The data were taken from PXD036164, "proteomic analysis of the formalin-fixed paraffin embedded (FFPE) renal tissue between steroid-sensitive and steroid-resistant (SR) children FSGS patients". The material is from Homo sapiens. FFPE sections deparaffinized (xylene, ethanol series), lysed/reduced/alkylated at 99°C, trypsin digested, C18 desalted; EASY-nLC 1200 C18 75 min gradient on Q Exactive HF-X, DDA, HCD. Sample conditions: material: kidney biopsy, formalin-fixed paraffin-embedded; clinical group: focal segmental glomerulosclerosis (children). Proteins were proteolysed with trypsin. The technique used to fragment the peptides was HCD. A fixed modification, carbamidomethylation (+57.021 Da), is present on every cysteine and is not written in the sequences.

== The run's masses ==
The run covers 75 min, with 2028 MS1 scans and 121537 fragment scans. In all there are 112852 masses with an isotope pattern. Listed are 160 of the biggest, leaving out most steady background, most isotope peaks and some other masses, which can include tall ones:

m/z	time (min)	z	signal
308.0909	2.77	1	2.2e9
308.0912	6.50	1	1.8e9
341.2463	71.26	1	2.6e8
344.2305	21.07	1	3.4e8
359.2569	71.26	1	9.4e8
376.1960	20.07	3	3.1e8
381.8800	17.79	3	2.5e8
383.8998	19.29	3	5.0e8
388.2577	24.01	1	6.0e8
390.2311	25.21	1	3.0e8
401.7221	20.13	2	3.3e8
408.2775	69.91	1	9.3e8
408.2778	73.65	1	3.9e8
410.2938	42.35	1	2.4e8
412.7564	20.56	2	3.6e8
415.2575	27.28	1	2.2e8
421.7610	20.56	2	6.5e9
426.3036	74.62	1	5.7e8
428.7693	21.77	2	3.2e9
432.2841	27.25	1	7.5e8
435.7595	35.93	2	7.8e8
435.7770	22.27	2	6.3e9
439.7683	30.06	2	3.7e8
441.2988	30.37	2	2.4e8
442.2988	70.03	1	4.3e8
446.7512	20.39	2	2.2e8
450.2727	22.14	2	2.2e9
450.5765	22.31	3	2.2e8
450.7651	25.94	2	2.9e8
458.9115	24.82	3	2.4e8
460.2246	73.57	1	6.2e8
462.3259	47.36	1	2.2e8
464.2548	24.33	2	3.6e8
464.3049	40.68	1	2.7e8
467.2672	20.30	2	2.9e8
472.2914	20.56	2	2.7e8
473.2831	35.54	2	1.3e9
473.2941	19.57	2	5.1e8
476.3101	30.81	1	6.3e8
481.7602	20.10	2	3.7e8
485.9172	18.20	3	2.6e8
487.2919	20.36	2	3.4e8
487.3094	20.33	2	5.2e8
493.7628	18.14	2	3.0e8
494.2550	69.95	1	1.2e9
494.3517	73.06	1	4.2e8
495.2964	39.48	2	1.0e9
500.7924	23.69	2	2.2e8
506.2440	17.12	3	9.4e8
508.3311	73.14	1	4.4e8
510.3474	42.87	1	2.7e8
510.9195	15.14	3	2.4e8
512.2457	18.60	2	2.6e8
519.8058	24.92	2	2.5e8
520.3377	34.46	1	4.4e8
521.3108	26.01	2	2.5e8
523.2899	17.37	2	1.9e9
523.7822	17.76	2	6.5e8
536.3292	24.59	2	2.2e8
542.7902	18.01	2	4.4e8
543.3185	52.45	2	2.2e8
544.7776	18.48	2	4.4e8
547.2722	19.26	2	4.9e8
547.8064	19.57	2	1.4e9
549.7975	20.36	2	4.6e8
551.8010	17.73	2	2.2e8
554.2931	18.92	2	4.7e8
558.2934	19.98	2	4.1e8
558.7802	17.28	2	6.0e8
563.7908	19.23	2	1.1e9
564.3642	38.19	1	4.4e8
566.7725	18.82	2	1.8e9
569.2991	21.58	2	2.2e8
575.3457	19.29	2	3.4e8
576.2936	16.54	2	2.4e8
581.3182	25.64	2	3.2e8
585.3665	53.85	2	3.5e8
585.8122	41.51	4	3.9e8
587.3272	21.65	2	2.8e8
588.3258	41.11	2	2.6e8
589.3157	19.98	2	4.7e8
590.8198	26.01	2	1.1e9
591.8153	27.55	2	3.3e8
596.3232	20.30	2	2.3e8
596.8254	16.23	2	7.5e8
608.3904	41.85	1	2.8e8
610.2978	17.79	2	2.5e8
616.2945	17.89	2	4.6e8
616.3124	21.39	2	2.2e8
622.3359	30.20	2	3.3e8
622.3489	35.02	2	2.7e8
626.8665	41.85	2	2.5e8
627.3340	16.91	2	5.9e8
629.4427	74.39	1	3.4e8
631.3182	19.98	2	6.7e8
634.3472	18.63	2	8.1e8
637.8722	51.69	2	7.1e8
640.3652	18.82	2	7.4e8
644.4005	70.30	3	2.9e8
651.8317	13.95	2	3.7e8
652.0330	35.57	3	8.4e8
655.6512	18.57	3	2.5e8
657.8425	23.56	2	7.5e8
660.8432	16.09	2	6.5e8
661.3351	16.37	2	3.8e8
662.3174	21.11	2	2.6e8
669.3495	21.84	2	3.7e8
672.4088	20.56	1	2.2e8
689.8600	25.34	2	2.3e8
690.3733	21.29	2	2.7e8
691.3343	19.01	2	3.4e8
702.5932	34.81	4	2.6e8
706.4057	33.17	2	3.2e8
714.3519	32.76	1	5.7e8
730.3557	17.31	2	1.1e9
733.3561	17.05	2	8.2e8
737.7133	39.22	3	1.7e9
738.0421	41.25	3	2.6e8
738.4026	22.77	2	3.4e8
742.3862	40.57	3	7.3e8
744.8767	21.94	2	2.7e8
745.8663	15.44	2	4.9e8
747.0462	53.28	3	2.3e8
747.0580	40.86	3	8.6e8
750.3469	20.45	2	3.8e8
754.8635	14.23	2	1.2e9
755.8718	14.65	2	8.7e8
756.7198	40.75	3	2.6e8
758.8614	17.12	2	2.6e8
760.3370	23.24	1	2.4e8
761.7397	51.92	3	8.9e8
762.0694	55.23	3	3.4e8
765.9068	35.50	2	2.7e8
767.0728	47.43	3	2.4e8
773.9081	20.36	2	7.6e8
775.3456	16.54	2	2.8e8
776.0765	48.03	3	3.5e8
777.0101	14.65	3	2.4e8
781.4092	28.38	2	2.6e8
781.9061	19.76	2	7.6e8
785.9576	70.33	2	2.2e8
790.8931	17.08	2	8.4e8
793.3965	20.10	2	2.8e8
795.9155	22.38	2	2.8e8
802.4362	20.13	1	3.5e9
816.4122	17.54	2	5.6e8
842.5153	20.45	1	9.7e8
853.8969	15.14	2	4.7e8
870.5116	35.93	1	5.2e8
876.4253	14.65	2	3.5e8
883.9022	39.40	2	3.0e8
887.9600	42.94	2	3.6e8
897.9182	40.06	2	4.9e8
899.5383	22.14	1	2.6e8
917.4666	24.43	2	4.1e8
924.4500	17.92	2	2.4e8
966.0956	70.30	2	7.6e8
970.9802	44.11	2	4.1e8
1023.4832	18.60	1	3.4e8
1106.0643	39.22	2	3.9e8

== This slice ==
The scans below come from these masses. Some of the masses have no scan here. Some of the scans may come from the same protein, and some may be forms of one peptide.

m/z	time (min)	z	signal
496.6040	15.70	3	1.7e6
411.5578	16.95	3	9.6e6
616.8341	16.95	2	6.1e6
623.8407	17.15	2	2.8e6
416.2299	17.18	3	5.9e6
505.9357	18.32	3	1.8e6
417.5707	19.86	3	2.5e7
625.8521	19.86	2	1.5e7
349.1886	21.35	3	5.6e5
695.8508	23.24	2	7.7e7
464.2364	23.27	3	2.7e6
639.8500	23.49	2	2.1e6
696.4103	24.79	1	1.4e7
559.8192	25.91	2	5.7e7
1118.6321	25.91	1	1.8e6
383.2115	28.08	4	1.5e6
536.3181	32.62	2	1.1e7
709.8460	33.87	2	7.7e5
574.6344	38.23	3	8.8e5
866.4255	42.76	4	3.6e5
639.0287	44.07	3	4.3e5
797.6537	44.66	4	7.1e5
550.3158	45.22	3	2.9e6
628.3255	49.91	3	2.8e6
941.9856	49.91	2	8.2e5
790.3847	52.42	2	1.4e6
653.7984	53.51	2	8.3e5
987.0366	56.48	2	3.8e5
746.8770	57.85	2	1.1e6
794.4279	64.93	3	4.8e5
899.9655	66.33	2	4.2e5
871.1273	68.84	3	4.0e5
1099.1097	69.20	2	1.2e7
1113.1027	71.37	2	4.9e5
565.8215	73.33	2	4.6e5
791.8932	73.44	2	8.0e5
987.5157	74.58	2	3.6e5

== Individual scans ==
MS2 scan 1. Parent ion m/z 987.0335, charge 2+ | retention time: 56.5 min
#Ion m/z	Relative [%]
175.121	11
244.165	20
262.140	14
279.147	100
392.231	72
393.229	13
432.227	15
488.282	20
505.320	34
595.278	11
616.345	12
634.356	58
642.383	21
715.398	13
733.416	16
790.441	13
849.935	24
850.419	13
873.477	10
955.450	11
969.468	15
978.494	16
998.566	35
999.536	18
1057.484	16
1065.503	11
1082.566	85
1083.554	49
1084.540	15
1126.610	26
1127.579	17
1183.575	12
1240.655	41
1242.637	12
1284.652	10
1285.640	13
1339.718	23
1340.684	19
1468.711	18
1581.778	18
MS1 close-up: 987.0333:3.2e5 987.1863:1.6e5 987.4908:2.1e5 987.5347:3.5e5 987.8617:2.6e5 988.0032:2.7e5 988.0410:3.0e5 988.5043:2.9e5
Annotation: 244.165 [y2]; 488.282 [y4]; 616.345 [y5]; 1082.566 [y10]; 1240.655 [y12]; 1339.718 [y13]; 279.147 [b2]; 392.231 [b3]; 505.320 [b4]; 634.356 [b5]; 733.416 [b6]; 790.441 [b7]; 873.477 [b8-H2O]; 1340.684 [b13-NH3]
Best match: [Formyl]-LHIIEVGTPPTGNQPFPK
Est. probability: 85%
Alternatives: none of these (15%)
From: Clathrin heavy chain 1 (CLTC, Q00610)

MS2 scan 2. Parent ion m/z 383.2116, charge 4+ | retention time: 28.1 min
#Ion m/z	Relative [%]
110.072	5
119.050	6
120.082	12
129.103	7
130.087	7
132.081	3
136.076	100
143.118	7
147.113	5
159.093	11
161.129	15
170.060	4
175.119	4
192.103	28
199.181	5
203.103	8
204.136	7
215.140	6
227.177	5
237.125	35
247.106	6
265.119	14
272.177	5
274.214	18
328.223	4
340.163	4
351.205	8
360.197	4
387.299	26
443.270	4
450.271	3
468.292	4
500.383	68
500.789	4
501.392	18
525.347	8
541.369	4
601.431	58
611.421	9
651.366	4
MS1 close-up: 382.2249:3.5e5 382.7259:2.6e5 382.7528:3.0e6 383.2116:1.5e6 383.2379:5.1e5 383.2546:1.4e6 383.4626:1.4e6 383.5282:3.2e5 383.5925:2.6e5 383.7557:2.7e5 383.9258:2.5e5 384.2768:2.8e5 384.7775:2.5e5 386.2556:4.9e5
Annotation: 147.113 [y1]; 204.136 [y2]; 351.205 [y3]; 450.271 [y4]; 443.270 [y8++]; 500.789 [y9++]; 129.103 [y1-H2O]; 130.087 [y1-NH3]; 203.103 [a2]; 110.072 [imm. H]; 120.082 [imm. F]; 159.093 [imm. W]
Best match: TEWLDGK[Methyl]HVVFGK
Est. probability: 35%
Alternatives: none of these (65%)
From: Peptidyl-prolyl cis-trans isomerase A (PPIA, P62937), if the peptide is right

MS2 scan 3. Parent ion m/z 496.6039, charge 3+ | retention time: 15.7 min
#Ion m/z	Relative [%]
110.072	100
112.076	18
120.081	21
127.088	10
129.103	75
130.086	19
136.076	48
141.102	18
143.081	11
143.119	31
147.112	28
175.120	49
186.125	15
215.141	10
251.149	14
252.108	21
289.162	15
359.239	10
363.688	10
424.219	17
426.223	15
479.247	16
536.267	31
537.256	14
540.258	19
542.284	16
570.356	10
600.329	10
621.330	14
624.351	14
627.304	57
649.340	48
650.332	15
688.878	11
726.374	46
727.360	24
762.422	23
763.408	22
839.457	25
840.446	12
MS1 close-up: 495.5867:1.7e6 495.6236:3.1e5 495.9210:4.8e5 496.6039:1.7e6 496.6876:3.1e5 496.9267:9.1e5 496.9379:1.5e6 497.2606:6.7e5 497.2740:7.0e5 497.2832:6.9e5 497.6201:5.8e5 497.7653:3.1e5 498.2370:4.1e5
Annotation: 175.120 [y1]; 289.162 [y3]; 426.223 [y4]; 540.258 [y5]; 627.304 [y6]; 726.374 [y7]; 363.688 [y7++]; 839.457 [y8]; 252.108 [b2]; 536.267 [b5]; 649.340 [b6]; 762.422 [b7]; 600.329 [b11++]; 110.072 [imm. H]
Best match: HNVQGIIVSNHGGR
Est. probability: 99%
From: 2-Hydroxyacid oxidase 2 (HAO2, Q9NYQ3)

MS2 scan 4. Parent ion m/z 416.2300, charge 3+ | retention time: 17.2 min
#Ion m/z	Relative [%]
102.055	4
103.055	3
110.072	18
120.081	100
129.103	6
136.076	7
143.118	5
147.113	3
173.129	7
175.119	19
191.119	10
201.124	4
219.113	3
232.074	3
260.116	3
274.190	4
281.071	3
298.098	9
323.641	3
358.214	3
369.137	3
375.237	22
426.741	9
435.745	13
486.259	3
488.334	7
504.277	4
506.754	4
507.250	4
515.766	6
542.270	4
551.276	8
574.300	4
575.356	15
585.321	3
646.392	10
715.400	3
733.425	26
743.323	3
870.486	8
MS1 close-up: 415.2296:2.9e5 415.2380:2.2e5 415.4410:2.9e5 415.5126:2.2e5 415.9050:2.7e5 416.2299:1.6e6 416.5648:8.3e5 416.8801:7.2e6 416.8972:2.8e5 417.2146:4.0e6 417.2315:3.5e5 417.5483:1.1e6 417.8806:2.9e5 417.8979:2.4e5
Annotation: 175.119 [y1]; 375.237 [y3]; 504.277 [y4]; 574.300 [y10++]; 585.321 [b5]; 358.214 [y3-NH3]; 486.259 [y4-H2O]; 102.055 [imm. E]
Best match: VDK[Methyl]LDASESLR
Est. probability: 60%
Alternatives: VDKLD[Methyl]ASESLR (15%); VD[Methyl]KLDASESLR (15%)
From: Clathrin heavy chain 1 (CLTC, Q00610)

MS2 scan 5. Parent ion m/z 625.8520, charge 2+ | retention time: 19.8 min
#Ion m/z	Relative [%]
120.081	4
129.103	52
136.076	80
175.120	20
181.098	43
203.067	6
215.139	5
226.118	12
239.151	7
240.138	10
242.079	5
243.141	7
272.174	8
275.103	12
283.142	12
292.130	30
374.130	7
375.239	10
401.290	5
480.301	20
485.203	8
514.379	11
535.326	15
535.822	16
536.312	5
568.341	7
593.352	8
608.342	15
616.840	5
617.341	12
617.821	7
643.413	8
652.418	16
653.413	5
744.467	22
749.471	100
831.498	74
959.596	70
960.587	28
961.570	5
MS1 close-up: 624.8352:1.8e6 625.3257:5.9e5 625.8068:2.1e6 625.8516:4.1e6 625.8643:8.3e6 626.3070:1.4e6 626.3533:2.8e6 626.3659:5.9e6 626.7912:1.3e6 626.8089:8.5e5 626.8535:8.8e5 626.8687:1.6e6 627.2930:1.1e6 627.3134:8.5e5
Annotation: 175.120 [y1]; 272.174 [y2]; 652.418 [y6]; 749.471 [y7]; 375.239 [y7++]; 568.341 [y11++]; 203.067 [b2]; 374.130 [b4]; 242.079 [b3-H2O]; 485.203 [b5-NH3]; 616.840 [parent-H2O++]; 617.341 [parent-NH3++]
Best match: DSGNKPPGLLPR
Est. probability: 99%
From: Glutathione S-transferase kappa 1 (GSTK1, Q9Y2Q3)

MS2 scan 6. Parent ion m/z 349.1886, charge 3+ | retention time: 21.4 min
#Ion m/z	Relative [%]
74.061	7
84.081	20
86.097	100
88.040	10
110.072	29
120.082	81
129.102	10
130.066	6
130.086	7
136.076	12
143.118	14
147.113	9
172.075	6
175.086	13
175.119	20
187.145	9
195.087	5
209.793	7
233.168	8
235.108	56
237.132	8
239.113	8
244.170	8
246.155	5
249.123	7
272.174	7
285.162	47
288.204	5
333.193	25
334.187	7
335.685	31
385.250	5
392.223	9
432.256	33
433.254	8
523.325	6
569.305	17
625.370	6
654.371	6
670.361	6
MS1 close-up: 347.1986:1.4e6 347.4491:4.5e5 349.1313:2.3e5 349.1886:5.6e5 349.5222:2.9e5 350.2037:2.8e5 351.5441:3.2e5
Annotation: 175.119 [y1]; 246.155 [y2]; 333.193 [y3]; 432.256 [y4]; 285.162 [y5++]; 670.361 [y6]; 335.685 [y6++]; 392.223 [y7++]; 88.040 [a1]; 235.108 [a2]; 237.132 [internal HV]; 239.113 [internal TH]; 74.061 [imm. T]; 86.097 [imm. L/I]; 110.072 [imm. H]; 120.082 [imm. F]
Best match: DFLTHVSAR
Est. probability: 99%
From: Phosphoribosylformylglycinamidine synthase (PFAS, O15067)

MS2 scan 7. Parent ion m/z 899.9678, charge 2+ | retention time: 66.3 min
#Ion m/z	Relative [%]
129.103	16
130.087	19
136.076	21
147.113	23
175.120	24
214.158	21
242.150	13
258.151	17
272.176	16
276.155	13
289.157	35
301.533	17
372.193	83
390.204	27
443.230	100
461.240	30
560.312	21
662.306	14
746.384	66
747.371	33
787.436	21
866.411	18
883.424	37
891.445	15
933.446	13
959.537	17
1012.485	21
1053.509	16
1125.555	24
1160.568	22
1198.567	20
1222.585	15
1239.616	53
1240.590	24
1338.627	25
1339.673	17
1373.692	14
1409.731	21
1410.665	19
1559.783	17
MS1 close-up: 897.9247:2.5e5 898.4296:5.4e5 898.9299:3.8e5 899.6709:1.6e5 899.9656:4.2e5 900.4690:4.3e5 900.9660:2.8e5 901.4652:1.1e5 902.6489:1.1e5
Annotation: 147.113 [y1]; 276.155 [y2]; 746.384 [y6]; 883.424 [y7]; 1012.485 [y8]; 1125.555 [y9]; 1239.616 [y10]; 1409.731 [y12]; 289.157 [b2]; 390.204 [b3]; 461.240 [b4]; 560.312 [b5]; 787.436 [b7]; 1410.665 [b12]; 129.103 [y1-H2O]; 130.087 [y1-NH3]; 866.411 [y7-NH3]; 1222.585 [y10-NH3]; 747.371 [y13-NH3++]; 372.193 [b3-H2O]; 443.230 [b4-H2O]; 891.445 [parent-NH3++]
Best match: [Formyl]-FLTAVNLEHPEMLEK
Est. probability: 90%
From: Glutathione S-transferase kappa 1 (GSTK1, Q9Y2Q3)

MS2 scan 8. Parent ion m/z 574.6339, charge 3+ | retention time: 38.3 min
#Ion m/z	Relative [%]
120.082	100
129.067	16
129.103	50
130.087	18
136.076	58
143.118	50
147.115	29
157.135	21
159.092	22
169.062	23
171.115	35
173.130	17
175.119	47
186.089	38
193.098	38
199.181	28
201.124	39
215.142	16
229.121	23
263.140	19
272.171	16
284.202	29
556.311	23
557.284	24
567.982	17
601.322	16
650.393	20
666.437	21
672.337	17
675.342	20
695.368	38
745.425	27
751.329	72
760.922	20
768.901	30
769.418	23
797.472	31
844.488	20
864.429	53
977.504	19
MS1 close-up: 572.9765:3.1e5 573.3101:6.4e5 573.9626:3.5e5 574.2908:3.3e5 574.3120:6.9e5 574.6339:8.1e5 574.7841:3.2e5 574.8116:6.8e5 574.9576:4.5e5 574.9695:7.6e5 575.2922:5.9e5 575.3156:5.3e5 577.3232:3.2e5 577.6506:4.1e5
Annotation: 175.119 [y1]; 745.425 [y6]; 844.488 [y7]; 601.322 [y10++]; 695.368 [y12++]; 768.901 [y13++]; 186.089 [b2]; 169.062 [b2-NH3]; 120.082 [imm. F]
Best match: GQFSTDELVAEVEK[Methyl]R
Est. probability: 25%
Alternatives: GQFSTDELVAE[Methyl]VEKR (5%); GQFSTDELVAEVE[Methyl]KR (5%); none of these (65%)
From: Clathrin heavy chain 1 (CLTC, Q00610) (or a close relative), if the peptide is right

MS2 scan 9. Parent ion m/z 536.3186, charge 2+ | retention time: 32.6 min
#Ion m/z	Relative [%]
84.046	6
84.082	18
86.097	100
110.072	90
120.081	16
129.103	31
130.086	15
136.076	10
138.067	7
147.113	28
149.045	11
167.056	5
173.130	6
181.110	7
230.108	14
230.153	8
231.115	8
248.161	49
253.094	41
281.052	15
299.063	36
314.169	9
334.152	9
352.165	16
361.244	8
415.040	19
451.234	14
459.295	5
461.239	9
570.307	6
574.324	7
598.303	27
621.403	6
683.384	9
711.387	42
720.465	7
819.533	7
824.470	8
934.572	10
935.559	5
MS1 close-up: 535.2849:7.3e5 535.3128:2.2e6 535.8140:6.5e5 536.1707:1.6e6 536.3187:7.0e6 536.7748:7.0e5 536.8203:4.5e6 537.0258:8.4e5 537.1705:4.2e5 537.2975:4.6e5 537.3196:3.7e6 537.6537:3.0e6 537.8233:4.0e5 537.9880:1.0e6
Annotation: 147.113 [y1]; 248.161 [y2]; 361.244 [y3]; 621.403 [y5]; 720.465 [y6]; 819.533 [y7]; 934.572 [y8]; 253.094 [b2]; 352.165 [b3]; 451.234 [b4]; 598.303 [b5]; 711.387 [b6]; 824.470 [b7]; 129.103 [y1-H2O]; 130.086 [y1-NH3]; 230.153 [y2-H2O]; 334.152 [b3-H2O]; 570.307 [a5]; 459.295 [internal VVFL]; 461.239 [internal DVVF]; 84.082 [imm. K-NH3]; 86.097 [imm. L/I]; 110.072 [imm. H]; 120.081 [imm. F]
Best match: HDVVFLITK
Est. probability: 99%
From: Clathrin heavy chain 1 (CLTC, Q00610)

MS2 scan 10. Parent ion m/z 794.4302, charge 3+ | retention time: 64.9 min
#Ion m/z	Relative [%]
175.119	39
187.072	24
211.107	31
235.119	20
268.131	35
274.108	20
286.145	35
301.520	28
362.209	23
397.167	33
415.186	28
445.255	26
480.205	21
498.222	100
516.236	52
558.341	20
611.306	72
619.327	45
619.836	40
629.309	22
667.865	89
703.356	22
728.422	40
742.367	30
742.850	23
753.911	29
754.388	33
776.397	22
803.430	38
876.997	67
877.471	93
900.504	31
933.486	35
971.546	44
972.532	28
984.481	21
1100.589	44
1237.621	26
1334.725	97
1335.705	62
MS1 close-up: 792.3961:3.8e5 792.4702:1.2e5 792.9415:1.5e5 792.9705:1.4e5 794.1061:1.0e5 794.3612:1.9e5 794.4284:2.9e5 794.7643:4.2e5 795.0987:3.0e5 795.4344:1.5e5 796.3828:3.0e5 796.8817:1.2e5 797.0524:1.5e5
Annotation: 175.119 [y1]; 445.255 [y4]; 558.341 [y5]; 971.546 [y10]; 1100.589 [y11]; 619.327 [y12++]; 1334.725 [y13]; 667.865 [y13++]; 753.911 [y15++]; 803.430 [y16++]; 286.145 [b3]; 415.186 [b4]; 516.236 [b5]; 629.309 [b6]; 776.397 [b7]; 211.107 [b2-H2O]; 268.131 [b3-H2O]; 397.167 [b4-H2O]; 498.222 [b5-H2O]; 611.306 [b6-H2O]; 187.072 [internal GE]; 235.119 [internal PH]; 362.209 [internal TIF]
Best match: [Formyl]-ISGETIFVTAPHEATAGIIGVNR
Est. probability: 90%
From: Clathrin heavy chain 1 (CLTC, Q00610)

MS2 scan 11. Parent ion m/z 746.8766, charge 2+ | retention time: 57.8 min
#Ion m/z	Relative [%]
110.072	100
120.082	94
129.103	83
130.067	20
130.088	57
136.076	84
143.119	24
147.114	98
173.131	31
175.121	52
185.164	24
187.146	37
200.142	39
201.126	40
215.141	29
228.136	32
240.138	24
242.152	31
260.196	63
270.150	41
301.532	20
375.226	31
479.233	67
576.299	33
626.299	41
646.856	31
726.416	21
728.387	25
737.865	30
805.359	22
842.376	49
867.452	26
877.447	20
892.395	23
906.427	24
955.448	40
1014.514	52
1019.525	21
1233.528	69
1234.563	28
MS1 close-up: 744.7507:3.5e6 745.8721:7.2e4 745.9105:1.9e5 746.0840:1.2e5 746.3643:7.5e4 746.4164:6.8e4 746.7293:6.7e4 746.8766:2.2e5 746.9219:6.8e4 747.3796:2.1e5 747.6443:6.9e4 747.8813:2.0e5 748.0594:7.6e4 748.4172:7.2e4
Annotation: 147.114 [y1]; 260.196 [y2]; 375.226 [y3]; 867.452 [y7]; 1014.514 [y8]; 576.299 [y9++]; 479.233 [b4]; 626.299 [b5]; 842.376 [b7]; 955.448 [b8]; 1233.528 [b10]; 129.103 [y1-H2O]; 130.088 [y1-NH3]; 737.865 [parent-H2O++]; 110.072 [imm. H]; 120.082 [imm. F]; 136.076 [imm. Y]
Best match: [Formyl]-ALEHFTDLYDIK
Est. probability: 85%
Alternatives: none of these (15%)
From: Clathrin heavy chain 1 (CLTC, Q00610)

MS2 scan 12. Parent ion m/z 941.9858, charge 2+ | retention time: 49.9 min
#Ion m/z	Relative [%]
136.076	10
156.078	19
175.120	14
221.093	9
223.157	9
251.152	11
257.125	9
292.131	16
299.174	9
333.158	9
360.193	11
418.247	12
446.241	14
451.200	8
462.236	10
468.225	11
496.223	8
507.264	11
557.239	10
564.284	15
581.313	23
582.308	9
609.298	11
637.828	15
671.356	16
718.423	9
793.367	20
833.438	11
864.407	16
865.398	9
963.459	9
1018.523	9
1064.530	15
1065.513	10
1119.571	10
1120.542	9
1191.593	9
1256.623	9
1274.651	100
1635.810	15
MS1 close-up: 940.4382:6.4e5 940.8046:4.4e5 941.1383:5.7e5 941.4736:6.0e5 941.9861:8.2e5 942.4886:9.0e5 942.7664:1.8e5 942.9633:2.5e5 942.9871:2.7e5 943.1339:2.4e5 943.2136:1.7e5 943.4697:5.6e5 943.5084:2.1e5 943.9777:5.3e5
Annotation: 156.078 [y1]; 257.125 [y2]; 557.239 [y5]; 793.367 [y7]; 864.407 [y8]; 963.459 [y9]; 1064.530 [y10]; 1274.651 [y12]; 637.828 [y12++]; 221.093 [b2]; 292.131 [b3]; 496.223 [b5]; 609.298 [b6]; 1256.623 [y12-H2O]; 468.225 [a5]; 581.313 [a6]; 333.158 [internal GAFG]; 136.076 [imm. Y]
Best match: YGAFGLPITVAHVDGQTH
Est. probability: 99%
From: Glutathione S-transferase kappa 1 (GSTK1, Q9Y2Q3)

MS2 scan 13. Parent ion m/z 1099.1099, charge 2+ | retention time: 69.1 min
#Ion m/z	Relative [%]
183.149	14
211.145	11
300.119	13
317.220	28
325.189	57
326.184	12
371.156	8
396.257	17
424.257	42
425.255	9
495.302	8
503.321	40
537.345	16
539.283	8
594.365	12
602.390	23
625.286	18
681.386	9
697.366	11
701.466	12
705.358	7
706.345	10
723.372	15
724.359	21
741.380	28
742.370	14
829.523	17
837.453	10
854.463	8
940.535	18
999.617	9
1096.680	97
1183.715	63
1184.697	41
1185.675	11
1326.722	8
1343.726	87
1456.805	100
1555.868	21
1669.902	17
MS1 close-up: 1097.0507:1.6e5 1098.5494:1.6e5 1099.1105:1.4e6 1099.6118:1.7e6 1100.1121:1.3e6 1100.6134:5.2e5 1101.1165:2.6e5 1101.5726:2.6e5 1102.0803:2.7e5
Annotation: 317.220 [y3]; 503.321 [y5]; 602.390 [y6]; 701.466 [y7]; 829.523 [y8]; 999.617 [y10]; 1096.680 [y11]; 1183.715 [y12]; 1343.726 [y13]; 1456.805 [y14]; 1555.868 [y15]; 1669.902 [y16]; 940.535 [y18++]; 741.380 [b7]; 854.463 [b8]; 1326.722 [y13-NH3]; 300.119 [b3-H2O]; 625.286 [b6-NH3]; 723.372 [b7-H2O]; 724.359 [b7-NH3]; 183.149 [internal PL-CO]; 211.145 [internal PL]; 325.189 [internal PLN]; 424.257 [internal PLNV]; 537.345 [internal PLNVL]; 594.365 [internal PGIQVV]
Best match: DTTPLNVLCSPGIQVVSVGIK
Est. probability: 99%
From: Collagen alpha-1(VI) chain (COL6A1, P12109)

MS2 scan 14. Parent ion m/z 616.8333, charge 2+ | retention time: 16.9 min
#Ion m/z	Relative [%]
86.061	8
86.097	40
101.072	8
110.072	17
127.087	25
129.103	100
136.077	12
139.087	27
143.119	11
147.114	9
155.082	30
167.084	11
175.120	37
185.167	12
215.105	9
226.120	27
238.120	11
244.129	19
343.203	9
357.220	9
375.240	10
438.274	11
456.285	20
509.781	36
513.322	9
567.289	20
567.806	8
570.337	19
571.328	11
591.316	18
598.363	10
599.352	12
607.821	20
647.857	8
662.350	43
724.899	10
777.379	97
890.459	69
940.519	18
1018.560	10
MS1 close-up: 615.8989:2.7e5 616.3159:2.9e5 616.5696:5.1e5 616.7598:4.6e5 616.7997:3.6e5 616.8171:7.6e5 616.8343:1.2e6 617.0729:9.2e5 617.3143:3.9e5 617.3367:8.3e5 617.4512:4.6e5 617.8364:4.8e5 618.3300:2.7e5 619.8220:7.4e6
Annotation: 175.120 [y1]; 375.240 [y3]; 591.316 [y5]; 662.350 [y6]; 777.379 [y7]; 890.459 [y8]; 1018.560 [y9]; 509.781 [y9++]; 567.289 [y10++]; 215.105 [b2]; 343.203 [b3]; 456.285 [b4]; 357.220 [y3-H2O]; 438.274 [b4-H2O]; 607.821 [parent-H2O++]; 244.129 [internal DK]; 86.097 [imm. L/I]
Best match: VDKLDASESLR
Est. probability: 99%
From: Clathrin heavy chain 1 (CLTC, Q00610)

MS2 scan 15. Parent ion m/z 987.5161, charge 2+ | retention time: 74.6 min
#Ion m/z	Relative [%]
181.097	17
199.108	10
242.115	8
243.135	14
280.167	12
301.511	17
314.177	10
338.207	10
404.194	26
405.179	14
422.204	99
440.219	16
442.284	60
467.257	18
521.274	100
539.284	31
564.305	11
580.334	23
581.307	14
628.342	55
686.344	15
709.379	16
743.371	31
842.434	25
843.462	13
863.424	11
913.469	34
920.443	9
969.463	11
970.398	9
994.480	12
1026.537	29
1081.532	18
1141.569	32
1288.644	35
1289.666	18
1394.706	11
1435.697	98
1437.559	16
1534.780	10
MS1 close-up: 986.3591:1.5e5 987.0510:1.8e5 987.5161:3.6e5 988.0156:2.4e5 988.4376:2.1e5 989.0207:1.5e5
Annotation: 442.284 [y4]; 628.342 [y6]; 743.371 [y7]; 842.434 [y8]; 913.469 [y9]; 1026.537 [y10]; 1141.569 [y11]; 1288.644 [y12]; 1435.697 [y13]; 1534.780 [y14]; 242.115 [b2]; 440.219 [b4]; 539.284 [b5]; 686.344 [b6]; 422.204 [b4-H2O]; 521.274 [b5-H2O]; 181.097 [internal PT-H2O]; 199.108 [internal PT]
Best match: [Formyl]-VNPTVFFDIAVDGEPLGR
Est. probability: 90%
From: Peptidyl-prolyl cis-trans isomerase A (PPIA, P62937)

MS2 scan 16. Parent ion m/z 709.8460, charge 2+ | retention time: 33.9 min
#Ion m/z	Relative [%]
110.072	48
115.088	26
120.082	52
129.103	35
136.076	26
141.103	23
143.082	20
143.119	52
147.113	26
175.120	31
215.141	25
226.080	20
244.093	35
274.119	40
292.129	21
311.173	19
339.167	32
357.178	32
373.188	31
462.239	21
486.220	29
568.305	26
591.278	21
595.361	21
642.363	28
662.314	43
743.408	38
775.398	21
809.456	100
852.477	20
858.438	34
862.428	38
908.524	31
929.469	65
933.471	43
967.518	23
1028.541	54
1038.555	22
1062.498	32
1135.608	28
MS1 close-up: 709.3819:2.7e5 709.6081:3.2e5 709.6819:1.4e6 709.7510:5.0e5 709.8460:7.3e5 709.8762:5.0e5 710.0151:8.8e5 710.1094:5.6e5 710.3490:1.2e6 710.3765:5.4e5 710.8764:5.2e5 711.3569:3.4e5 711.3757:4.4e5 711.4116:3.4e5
Annotation: 175.120 [y1]; 462.239 [y4]; 591.278 [y5]; 662.314 [y6]; 775.398 [y7]; 862.428 [y8]; 933.471 [y9]; 1062.498 [y10]; 244.093 [b2]; 357.178 [b3]; 486.220 [b4]; 226.080 [b2-H2O]; 339.167 [b3-H2O]
Best match: [Formyl]-QSLEASLAETEGR
Est. probability: 90%
From: Keratin, type I cytoskeletal 10 (KRT10, P13645) (or a close relative), a common contaminant

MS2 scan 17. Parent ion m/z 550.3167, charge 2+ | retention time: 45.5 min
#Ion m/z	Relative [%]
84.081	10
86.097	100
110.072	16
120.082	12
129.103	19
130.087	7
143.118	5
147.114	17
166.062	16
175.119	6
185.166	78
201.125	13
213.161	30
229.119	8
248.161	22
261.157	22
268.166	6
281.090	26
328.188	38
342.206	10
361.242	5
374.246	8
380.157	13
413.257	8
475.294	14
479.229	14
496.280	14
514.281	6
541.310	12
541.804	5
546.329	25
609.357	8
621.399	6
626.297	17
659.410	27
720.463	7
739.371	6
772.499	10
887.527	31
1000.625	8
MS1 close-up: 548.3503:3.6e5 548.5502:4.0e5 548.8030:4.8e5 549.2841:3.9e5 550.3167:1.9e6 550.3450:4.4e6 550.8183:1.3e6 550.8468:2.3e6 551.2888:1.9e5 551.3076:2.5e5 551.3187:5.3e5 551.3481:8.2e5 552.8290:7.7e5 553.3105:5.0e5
Against scan 9, the neutral mass is about 28.00 Da heavier. The peaks in common include that scan's y1, y2, y3, y5 and y6. Moved by the same mass: scan 9's b2 to 281.090, b3 to 380.157, b4 to 479.229, b5 to 626.297, b6 to 739.371.
Annotation: 147.114 [y1]; 248.161 [y2]; 361.242 [y3]; 621.399 [y5]; 720.463 [y6]; 166.062 [b1]; 281.090 [b2]; 380.157 [b3]; 479.229 [b4]; 626.297 [b5]; 739.371 [b6]; 129.103 [y1-H2O]; 130.087 [y1-NH3]; 541.310 [parent-H2O++]; 541.804 [parent-NH3++]; 374.246 [internal FLI]; 475.294 [internal FLIT]; 84.081 [imm. K-NH3]; 86.097 [imm. L/I]; 110.072 [imm. H]; 120.082 [imm. F]
Best match: [Formyl]-HDVVFLITK
Est. probability: 90%
From: Clathrin heavy chain 1 (CLTC, Q00610)

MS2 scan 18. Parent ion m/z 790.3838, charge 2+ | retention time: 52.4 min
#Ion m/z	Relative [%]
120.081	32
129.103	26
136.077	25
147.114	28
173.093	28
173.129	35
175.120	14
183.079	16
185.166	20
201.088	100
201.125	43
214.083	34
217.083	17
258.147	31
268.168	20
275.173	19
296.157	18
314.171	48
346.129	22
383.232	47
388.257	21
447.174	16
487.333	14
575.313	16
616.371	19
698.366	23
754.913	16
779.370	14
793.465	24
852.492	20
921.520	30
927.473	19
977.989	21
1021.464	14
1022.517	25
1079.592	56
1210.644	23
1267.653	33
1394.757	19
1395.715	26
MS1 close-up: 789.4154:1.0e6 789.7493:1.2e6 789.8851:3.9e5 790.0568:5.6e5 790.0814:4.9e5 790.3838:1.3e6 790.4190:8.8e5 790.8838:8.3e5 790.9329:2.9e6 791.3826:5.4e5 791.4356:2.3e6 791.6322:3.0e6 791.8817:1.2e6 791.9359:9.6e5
Annotation: 147.114 [y1]; 575.313 [y5]; 214.083 [b2]; 129.103 [y1-H2O]; 258.147 [y2-H2O]; 120.081 [imm. F]
Best match: [Formyl]-GQFSTDELVAEVEK
Est. probability: 25%
Alternatives: none of these (75%)
From: Clathrin heavy chain 1 (CLTC, Q00610) (or a close relative), if the peptide is right

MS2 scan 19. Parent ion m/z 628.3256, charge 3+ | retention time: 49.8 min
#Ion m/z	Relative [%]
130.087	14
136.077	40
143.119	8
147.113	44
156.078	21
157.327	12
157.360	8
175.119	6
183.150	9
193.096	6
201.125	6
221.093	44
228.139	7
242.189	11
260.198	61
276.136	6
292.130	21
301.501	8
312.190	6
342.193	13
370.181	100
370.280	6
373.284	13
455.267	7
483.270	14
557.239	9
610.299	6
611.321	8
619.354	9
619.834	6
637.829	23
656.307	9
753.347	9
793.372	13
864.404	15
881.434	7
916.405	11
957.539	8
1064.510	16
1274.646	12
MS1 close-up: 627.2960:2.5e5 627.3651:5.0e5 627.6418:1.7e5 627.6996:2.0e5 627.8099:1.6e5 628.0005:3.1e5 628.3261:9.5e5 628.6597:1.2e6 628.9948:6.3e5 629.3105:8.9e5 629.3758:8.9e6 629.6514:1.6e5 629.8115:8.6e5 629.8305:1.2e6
Same neutral mass as scan 12, at another charge and at about the same time. Recurring here: scan 12's b3, y1, y5, y7, y8, y10, y12 and y12++.
Annotation: 156.078 [y1]; 193.096 [y3++]; 557.239 [y5]; 656.307 [y6]; 793.372 [y7]; 864.404 [y8]; 1064.510 [y10]; 1274.646 [y12]; 637.829 [y12++]; 221.093 [b2]; 292.130 [b3]; 276.136 [internal GAF]; 136.077 [imm. Y]
Best match: YGAFGLPITVAHVDGQTH
Est. probability: 99%
From: Glutathione S-transferase kappa 1 (GSTK1, Q9Y2Q3)

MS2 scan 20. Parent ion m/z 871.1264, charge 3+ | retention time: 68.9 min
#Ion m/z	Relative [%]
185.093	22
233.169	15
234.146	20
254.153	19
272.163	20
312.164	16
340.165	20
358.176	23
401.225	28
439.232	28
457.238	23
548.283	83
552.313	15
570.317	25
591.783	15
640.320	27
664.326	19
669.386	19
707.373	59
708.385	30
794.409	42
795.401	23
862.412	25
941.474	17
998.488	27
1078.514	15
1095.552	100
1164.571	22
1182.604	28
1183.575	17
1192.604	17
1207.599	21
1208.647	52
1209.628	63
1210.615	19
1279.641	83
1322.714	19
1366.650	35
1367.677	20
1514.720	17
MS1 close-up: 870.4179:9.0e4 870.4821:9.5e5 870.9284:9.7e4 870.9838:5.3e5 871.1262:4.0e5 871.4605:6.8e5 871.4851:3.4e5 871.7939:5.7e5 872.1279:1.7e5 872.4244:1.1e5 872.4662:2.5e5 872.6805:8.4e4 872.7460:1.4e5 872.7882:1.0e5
Annotation: 234.146 [y2]; 707.373 [y6]; 794.409 [y7]; 941.474 [y8]; 998.488 [y9]; 1095.552 [y10]; 548.283 [y10++]; 591.783 [y11++]; 1279.641 [y12]; 640.320 [y12++]; 1366.650 [y13]; 358.176 [b5]; 457.238 [b6]; 570.317 [b7]; 669.386 [b8]; 1078.514 [y10-NH3]; 1164.571 [y11-H2O]; 340.165 [b5-H2O]; 439.232 [b6-H2O]; 552.313 [b7-H2O]; 185.093 [internal SP]; 254.153 [internal SIA-H2O]; 272.163 [internal SIA]
Best match: GGGSVVIVSSIAAFSPSPGFSPYNVSK
Est. probability: 99%
From: Dehydrogenase/reductase SDR family member 4 (DHRS4, Q9BTZ2) (or a close relative)

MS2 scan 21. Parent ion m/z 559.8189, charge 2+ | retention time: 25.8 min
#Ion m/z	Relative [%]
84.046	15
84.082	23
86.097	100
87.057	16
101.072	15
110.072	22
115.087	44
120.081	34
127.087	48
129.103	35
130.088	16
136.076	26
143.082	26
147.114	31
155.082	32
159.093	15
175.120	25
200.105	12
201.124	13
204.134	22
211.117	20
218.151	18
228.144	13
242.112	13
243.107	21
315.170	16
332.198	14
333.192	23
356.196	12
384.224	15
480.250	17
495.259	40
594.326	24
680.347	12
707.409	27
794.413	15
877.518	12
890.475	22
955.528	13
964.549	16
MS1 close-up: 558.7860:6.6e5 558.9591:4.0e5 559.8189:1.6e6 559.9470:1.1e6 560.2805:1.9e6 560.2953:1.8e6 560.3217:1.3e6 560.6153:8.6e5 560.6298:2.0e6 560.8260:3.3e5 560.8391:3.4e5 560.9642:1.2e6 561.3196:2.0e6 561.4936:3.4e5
Annotation: 147.114 [y1]; 204.134 [y2]; 332.198 [y3]; 495.259 [y4]; 594.326 [y5]; 707.409 [y6]; 877.518 [y8]; 964.549 [y9]; 155.082 [b2]; 242.112 [b3]; 129.103 [y1-H2O]; 130.088 [y1-NH3]; 315.170 [y3-NH3]; 127.087 [a2]; 84.046 [imm. Q-NH3]; 84.082 [imm. K-NH3]; 86.097 [imm. L/I]; 101.072 [imm. Q]; 136.076 [imm. Y]
Best match: GPSGLLVYQGK
Est. probability: 99%
From: NADH-cytochrome b5 reductase 3 (CYB5R3, P00387)

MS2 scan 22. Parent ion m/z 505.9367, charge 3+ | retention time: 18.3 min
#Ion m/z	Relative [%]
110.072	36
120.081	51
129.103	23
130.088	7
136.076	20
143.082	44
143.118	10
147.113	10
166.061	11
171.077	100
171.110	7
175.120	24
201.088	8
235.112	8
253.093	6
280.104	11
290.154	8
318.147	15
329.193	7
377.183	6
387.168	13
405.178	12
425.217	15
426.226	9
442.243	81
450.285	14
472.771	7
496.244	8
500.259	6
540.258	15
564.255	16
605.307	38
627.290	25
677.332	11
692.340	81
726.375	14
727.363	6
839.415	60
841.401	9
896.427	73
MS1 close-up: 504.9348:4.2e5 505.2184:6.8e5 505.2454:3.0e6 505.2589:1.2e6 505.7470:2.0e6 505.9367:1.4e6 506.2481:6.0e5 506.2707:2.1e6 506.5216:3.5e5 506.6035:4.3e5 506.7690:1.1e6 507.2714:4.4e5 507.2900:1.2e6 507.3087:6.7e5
Relative to scan 3, this peptide measures about 28.00 Da heavier. Recurring here: scan 3's y1, y4, y5, y6 and y7. Shifted by that mass: scan 3's b2 to 280.104, b5 to 564.255, b6 to 677.332.
Annotation: 175.120 [y1]; 426.226 [y4]; 540.258 [y5]; 627.290 [y6]; 726.375 [y7]; 166.061 [b1]; 280.104 [b2]; 564.255 [b5]; 677.332 [b6]; 605.307 [b11-H2O++]; 500.259 [parent-NH3+++]; 110.072 [imm. H]
Best match: [Formyl]-HNVQGIIVSNHGGR
Est. probability: 85%
Alternatives: none of these (15%)
From: 2-Hydroxyacid oxidase 2 (HAO2, Q9NYQ3)

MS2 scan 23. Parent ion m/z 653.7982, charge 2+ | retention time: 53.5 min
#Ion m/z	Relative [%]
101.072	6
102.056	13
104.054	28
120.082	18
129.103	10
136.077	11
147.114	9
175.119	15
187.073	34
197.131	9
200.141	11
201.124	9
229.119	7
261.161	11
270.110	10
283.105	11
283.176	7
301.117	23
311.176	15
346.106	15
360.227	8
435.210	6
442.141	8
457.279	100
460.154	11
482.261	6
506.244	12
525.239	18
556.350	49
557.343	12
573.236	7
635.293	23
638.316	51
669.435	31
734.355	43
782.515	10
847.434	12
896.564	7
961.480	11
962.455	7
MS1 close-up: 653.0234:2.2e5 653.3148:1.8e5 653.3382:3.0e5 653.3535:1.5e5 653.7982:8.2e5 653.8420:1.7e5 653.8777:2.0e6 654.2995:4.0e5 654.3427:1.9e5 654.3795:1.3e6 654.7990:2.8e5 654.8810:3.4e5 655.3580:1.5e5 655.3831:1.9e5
Annotation: 175.119 [y1]; 435.210 [y3]; 506.244 [y4]; 635.293 [y5]; 734.355 [y6]; 847.434 [y7]; 961.480 [y8]; 346.106 [b3]; 460.154 [b4]; 573.236 [b5]; 442.141 [b4-H2O]; 187.073 [a2]; 102.056 [imm. E]; 104.054 [imm. M]
Best match: [Formyl]-EGMNIVEAMER
Est. probability: 65%
Alternatives: none of these (35%)
From: Peptidyl-prolyl cis-trans isomerase A (PPIA, P62937), if the peptide is right

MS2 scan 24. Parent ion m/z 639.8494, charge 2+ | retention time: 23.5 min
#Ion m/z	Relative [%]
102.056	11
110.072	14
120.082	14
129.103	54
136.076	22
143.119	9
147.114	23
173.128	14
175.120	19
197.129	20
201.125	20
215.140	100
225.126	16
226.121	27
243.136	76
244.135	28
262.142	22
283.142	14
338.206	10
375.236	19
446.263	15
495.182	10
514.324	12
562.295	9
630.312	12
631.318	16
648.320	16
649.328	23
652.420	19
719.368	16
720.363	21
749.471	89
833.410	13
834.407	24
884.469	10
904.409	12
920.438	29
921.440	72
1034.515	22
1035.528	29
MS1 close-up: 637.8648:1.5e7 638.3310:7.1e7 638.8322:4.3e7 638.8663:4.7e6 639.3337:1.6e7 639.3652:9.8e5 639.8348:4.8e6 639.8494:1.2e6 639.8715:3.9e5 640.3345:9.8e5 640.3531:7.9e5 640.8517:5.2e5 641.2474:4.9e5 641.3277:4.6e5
Annotation: 175.120 [y1]; 652.420 [y6]; 749.471 [y7]; 375.236 [y7++]; 631.318 [parent-NH3++]
Best match: [Formyl]-DSGNKPPGLLPR
Est. probability: 25%
Alternatives: DSGNK[Formyl]PPGLLPR (5%); none of these (70%)
From: Glutathione S-transferase kappa 1 (GSTK1, Q9Y2Q3), if the peptide is right

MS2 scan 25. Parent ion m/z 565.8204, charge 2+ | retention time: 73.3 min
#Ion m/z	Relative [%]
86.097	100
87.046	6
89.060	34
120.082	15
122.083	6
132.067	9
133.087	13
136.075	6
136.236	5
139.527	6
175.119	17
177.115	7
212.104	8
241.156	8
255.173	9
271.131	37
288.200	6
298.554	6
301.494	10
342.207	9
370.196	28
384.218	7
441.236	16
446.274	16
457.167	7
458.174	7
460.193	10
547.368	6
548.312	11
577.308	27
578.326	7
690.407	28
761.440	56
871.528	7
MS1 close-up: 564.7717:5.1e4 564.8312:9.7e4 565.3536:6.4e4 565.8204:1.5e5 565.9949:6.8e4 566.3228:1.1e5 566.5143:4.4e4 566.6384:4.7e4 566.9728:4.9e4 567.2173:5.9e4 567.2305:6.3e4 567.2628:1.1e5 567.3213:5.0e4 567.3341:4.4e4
Annotation: 175.119 [y1]; 288.200 [y2]; 446.274 [y4]; 577.308 [y5]; 690.407 [y6]; 761.440 [y7]; 271.131 [b2]; 370.196 [b3]; 441.236 [b4]; 342.207 [a3]; 86.097 [imm. L/I]
Best match: [Formyl]-ELVALMSAIR
Est. probability: 90%
From: Leukotriene A-4 hydrolase (LTA4H, P09960)

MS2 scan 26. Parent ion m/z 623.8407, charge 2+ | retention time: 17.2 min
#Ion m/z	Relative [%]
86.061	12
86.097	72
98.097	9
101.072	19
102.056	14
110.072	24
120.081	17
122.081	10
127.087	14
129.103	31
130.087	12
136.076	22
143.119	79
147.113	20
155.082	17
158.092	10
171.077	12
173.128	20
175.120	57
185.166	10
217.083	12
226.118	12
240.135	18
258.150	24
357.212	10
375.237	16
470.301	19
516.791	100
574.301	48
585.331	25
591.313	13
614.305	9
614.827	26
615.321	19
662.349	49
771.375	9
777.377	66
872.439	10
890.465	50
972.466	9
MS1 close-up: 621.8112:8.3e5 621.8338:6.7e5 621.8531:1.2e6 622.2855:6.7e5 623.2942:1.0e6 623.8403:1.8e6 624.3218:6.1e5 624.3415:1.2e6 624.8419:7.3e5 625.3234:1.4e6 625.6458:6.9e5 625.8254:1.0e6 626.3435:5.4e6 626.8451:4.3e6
Against scan 14, this peptide measures about 14.01 Da heavier. Shared peaks include scan 14's y1, y3, y5, y6, y7 and y8. Moved by the same mass, divided by the ion's charge: that scan's b3 to 357.212, b4 to 470.301, y9++ to 516.791, y10++ to 574.301.
Annotation: 175.120 [y1]; 375.237 [y3]; 591.313 [y5]; 662.349 [y6]; 777.377 [y7]; 890.465 [y8]; 516.791 [y9++]; 574.301 [y10++]; 357.212 [b3]; 470.301 [b4]; 585.331 [b5]; 872.439 [b8]; 158.092 [y1-NH3]; 614.827 [parent-H2O++]; 615.321 [parent-NH3++]; 217.083 [internal SE]; 86.097 [imm. L/I]; 102.056 [imm. E]
Best match: VDK[Methyl]LDASESLR
Est. probability: 90%
From: Clathrin heavy chain 1 (CLTC, Q00610)

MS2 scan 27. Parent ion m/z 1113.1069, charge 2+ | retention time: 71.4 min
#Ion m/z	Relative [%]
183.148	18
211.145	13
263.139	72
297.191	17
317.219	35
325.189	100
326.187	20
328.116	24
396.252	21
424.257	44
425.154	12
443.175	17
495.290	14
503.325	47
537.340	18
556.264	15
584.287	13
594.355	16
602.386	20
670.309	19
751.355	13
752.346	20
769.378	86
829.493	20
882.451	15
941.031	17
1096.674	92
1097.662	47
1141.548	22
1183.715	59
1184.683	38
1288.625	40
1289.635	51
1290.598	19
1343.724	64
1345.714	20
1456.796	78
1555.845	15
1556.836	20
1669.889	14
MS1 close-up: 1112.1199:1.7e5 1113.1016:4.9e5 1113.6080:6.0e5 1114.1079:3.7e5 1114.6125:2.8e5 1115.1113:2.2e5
Annotation: 317.219 [y3]; 503.325 [y5]; 602.386 [y6]; 1096.674 [y11]; 1183.715 [y12]; 1343.724 [y13]; 1456.796 [y14]; 443.175 [b4]; 556.264 [b5]; 670.309 [b6]; 769.378 [b7]; 882.451 [b8]; 328.116 [b3-H2O]; 751.355 [b7-H2O]; 752.346 [b7-NH3]; 183.148 [internal PL-CO]; 211.145 [internal PL]; 325.189 [internal PLN]; 424.257 [internal PLNV]; 495.290 [internal PGIQV]; 537.340 [internal PLNVL]
Best match: [Formyl]-DTTPLNVLCSPGIQVVSVGIK
Est. probability: 35%
Alternatives: DT[Formyl]TPLNVLCSPGIQVVSVGIK (20%); DTT[Formyl]PLNVLCSPGIQVVSVGIK (20%); none of these (25%)
From: Collagen alpha-1(VI) chain (COL6A1, P12109), if the peptide is right

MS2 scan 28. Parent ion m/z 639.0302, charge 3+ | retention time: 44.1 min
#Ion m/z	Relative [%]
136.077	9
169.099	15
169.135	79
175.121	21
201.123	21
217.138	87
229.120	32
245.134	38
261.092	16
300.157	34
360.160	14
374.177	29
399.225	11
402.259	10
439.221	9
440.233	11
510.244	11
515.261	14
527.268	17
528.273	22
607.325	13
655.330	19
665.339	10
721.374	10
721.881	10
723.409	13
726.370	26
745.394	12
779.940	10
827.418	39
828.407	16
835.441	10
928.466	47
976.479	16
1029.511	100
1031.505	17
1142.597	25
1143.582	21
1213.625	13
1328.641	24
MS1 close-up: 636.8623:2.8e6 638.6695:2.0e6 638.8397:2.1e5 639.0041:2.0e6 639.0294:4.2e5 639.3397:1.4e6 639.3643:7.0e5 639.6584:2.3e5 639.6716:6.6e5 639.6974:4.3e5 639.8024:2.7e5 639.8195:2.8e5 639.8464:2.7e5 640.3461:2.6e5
Annotation: 175.121 [y1]; 402.259 [y6++]; 723.409 [y12++]; 779.940 [y13++]; 607.325 [y10-H2O++]; 136.077 [imm. Y]
Best match: STPAITLESPDIK[Methyl]YPLR
Est. probability: 35%
Alternatives: none of these (65%)
From: NADH-cytochrome b5 reductase 3 (CYB5R3, P00387), if the peptide is right

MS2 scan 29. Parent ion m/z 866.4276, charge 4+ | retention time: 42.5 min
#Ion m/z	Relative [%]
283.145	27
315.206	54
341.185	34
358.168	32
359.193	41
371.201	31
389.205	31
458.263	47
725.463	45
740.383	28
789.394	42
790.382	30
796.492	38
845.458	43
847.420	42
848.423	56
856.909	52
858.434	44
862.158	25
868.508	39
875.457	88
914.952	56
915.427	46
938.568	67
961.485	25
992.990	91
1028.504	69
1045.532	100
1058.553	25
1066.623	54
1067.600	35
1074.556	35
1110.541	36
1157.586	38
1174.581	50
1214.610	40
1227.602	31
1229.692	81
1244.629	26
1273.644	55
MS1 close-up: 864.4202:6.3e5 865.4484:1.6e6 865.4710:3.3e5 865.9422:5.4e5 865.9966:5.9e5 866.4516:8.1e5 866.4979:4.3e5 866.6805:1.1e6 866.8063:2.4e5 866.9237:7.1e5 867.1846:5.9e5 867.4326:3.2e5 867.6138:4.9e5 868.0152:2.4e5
Annotation: 1214.610 [y10]; 914.952 [y15++]; 992.990 [y17++]; 1028.504 [y18++]; 358.168 [b3]; 875.457 [b7]; 1157.586 [b10]; 1244.629 [b11]; 1110.541 [y9-NH3]; 856.909 [y14-NH3++]; 858.434 [b7-NH3]; 1227.602 [b11-NH3]; 862.158 [parent-NH3++++]; 283.145 [internal PGQ]
Best match: DELVK[Methyl]FEPGQSYAGVVQYSHSQMQEHVSLR
Est. probability: 25%
Alternatives: DELVKFE[Methyl]PGQSYAGVVQYSHSQMQEHVSLR (10%); none of these (65%)
From: Collagen alpha-1(VI) chain (COL6A1, P12109), if the peptide is right

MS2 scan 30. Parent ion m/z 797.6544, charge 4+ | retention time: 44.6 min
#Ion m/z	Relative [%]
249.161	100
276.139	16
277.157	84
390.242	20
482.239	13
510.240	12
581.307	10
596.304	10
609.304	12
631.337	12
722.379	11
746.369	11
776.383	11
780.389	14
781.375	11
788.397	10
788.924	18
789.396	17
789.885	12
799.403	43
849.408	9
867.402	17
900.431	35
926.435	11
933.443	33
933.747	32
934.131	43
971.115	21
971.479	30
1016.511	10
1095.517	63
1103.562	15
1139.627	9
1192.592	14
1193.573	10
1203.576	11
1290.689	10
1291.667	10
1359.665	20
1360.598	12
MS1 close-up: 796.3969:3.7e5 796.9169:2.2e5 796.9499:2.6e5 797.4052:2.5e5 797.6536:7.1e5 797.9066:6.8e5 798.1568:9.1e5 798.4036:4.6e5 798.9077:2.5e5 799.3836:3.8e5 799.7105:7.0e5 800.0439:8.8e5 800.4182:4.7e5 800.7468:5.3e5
Annotation: 631.337 [y6]; 746.369 [y7]; 1095.517 [y20++]; 776.383 [y21+++]; 867.402 [y24+++]; 900.431 [y25+++]; 933.443 [y26+++]; 277.157 [b2]; 390.242 [b3]; 971.479 [y9-NH3]; 249.161 [a2]
Best match: YLIVVTDGHPLEGYK[Methyl]EPCGGLEDAVNEAK
Est. probability: 20%
Alternatives: YLIVVTDGHPLEGYKEPCGGLE[Methyl]DAVNEAK (5%); YLIVVTDGHPLE[Methyl]GYKEPCGGLEDAVNEAK (5%); YLIVVTDGHPLEGYKE[Methyl]PCGGLEDAVNEAK (5%); none of these (65%)
From: Collagen alpha-1(VI) chain (COL6A1, P12109), if the peptide is right

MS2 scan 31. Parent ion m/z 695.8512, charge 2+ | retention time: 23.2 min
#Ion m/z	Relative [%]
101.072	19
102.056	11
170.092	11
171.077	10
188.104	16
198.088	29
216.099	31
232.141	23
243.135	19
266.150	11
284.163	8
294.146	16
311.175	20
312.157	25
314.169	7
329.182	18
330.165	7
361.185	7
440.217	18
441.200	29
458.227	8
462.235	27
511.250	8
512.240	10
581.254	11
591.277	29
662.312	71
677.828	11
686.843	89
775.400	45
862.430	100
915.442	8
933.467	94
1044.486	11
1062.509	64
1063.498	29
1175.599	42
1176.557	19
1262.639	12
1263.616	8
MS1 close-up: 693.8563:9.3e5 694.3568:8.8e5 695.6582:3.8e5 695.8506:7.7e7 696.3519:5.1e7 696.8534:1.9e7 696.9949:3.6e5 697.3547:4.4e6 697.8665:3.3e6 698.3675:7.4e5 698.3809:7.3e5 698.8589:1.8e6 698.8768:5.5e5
Against scan 16, this peptide measures about 27.99 Da lighter. Shared peaks include scan 16's y4, y5, y6, y7, y8, y9 and y10. Shifted by that mass: scan 16's b2 to 216.099, b3 to 329.182, b4 to 458.227.
Annotation: 232.141 [y2]; 361.185 [y3]; 462.235 [y4]; 591.277 [y5]; 662.312 [y6]; 775.400 [y7]; 862.430 [y8]; 933.467 [y9]; 1062.509 [y10]; 1175.599 [y11]; 1262.639 [y12]; 216.099 [b2]; 329.182 [b3]; 458.227 [b4]; 198.088 [b2-H2O]; 311.175 [b3-H2O]; 312.157 [b3-NH3]; 440.217 [b4-H2O]; 441.200 [b4-NH3]; 511.250 [b5-H2O]; 512.240 [b5-NH3]; 101.072 [a1]; 188.104 [a2]; 686.843 [parent-H2O++]; 243.135 [internal LE]; 330.165 [internal SLE]; 102.056 [imm. E]
Best match: QSLEASLAETEGR
Est. probability: 99%
From: Keratin, type I cytoskeletal 10 (KRT10, P13645) (or a close relative), a common contaminant

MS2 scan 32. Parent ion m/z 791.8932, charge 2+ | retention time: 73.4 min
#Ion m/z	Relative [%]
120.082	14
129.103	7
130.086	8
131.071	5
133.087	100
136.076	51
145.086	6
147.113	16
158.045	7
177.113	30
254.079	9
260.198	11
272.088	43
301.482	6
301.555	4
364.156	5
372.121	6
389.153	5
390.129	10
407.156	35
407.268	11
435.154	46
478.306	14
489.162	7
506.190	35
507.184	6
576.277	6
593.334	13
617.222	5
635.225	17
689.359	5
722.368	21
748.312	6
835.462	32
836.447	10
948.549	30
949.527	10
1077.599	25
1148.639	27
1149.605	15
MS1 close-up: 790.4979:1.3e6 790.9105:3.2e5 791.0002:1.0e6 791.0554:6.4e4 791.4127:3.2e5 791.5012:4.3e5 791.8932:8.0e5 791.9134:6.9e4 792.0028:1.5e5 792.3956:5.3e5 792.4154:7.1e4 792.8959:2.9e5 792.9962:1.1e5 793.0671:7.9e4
Annotation: 147.113 [y1]; 260.198 [y2]; 407.268 [y3]; 478.306 [y4]; 593.334 [y5]; 722.368 [y6]; 835.462 [y7]; 948.549 [y8]; 1077.599 [y9]; 1148.639 [y10]; 158.045 [b1]; 272.088 [b2]; 435.154 [b3]; 506.190 [b4]; 635.225 [b5]; 748.312 [b6]; 129.103 [y1-H2O]; 130.086 [y1-NH3]; 254.079 [b2-H2O]; 489.162 [b4-NH3]; 617.222 [b5-H2O]; 407.156 [a3]; 120.082 [imm. F]; 136.076 [imm. Y]
Best match: [Formyl]-ENYAELLEDAFLK
Est. probability: 90%
From: Collagen alpha-1(VI) chain (COL6A1, P12109)

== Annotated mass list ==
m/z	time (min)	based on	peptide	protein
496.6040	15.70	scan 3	HNVQGIIVSNHGGR	HAO2
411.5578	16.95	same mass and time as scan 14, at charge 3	VDKLDASESLR	CLTC
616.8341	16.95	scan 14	VDKLDASESLR	CLTC
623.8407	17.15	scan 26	VDK[Methyl]LDASESLR	CLTC
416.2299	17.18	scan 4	VDK[Methyl]LDASESLR (site uncertain)	CLTC
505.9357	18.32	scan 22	[Formyl]-HNVQGIIVSNHGGR	HAO2
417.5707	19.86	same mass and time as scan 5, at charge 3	DSGNKPPGLLPR	GSTK1
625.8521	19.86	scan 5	DSGNKPPGLLPR	GSTK1
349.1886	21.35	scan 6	DFLTHVSAR	PFAS
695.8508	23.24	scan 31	QSLEASLAETEGR	KRT10 (or a close relative), a contaminant
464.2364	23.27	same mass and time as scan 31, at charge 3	QSLEASLAETEGR	KRT10 (or a close relative), a contaminant
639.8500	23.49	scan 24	[Formyl]-DSGNKPPGLLPR (only a guess)	GSTK1, if the peptide is right
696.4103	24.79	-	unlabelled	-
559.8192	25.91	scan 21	GPSGLLVYQGK	CYB5R3
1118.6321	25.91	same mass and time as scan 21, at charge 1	GPSGLLVYQGK	CYB5R3
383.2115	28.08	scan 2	TEWLDGK[Methyl]HVVFGK (only a guess)	PPIA, if the peptide is right
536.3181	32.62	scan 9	HDVVFLITK	CLTC
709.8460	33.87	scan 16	[Formyl]-QSLEASLAETEGR	KRT10 (or a close relative), a contaminant
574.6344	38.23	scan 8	GQFSTDELVAEVEK[Methyl]R (only a guess)	CLTC (or a close relative), if the peptide is right
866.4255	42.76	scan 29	DELVK[Methyl]FEPGQSYAGVVQYSHSQMQEHVSLR (only a guess)	COL6A1, if the peptide is right
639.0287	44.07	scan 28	STPAITLESPDIK[Methyl]YPLR (only a guess)	CYB5R3, if the peptide is right
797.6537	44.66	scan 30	YLIVVTDGHPLEGYK[Methyl]EPCGGLEDAVNEAK (only a guess)	COL6A1, if the peptide is right
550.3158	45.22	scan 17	[Formyl]-HDVVFLITK	CLTC
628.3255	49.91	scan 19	YGAFGLPITVAHVDGQTH	GSTK1
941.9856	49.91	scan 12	YGAFGLPITVAHVDGQTH	GSTK1
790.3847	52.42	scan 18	[Formyl]-GQFSTDELVAEVEK (only a guess)	CLTC (or a close relative), if the peptide is right
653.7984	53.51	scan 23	[Formyl]-EGMNIVEAMER (uncertain)	PPIA, if the peptide is right
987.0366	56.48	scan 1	[Formyl]-LHIIEVGTPPTGNQPFPK	CLTC
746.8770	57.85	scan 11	[Formyl]-ALEHFTDLYDIK	CLTC
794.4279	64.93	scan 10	[Formyl]-ISGETIFVTAPHEATAGIIGVNR	CLTC
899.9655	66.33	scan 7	[Formyl]-FLTAVNLEHPEMLEK	GSTK1
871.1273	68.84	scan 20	GGGSVVIVSSIAAFSPSPGFSPYNVSK	DHRS4 (or a close relative)
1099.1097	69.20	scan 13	DTTPLNVLCSPGIQVVSVGIK	COL6A1
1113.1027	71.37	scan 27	[Formyl]-DTTPLNVLCSPGIQVVSVGIK (only a guess)	COL6A1, if the peptide is right
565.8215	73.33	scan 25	[Formyl]-ELVALMSAIR	LTA4H
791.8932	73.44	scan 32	[Formyl]-ENYAELLEDAFLK	COL6A1
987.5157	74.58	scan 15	[Formyl]-VNPTVFFDIAVDGEPLGR	PPIA

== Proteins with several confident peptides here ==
- Scans 1, 4, 9, 10, 11, 14, 17 and 26: 5 peptides of Clathrin heavy chain 1 (CLTC, Q00610). These scans cover residues 228-245, 270-278, 298-320, 626-637 and 1610-1620 of its 1675 residues. Scans 8 and 18 may belong here too.
- Scans 5, 7, 12 and 19: 3 peptides of Glutathione S-transferase kappa 1 (GSTK1, Q9Y2Q3). These scans cover residues 50-61, 102-116 and 178-195 of its 226 residues. Scan 24 may belong here too.
- Scans 13 and 32: 2 peptides of Collagen alpha-1(VI) chain (COL6A1, P12109). These scans cover residues 737-757 and 791-803 of its 1028 residues. Scans 27, 29 and 30 may belong here too.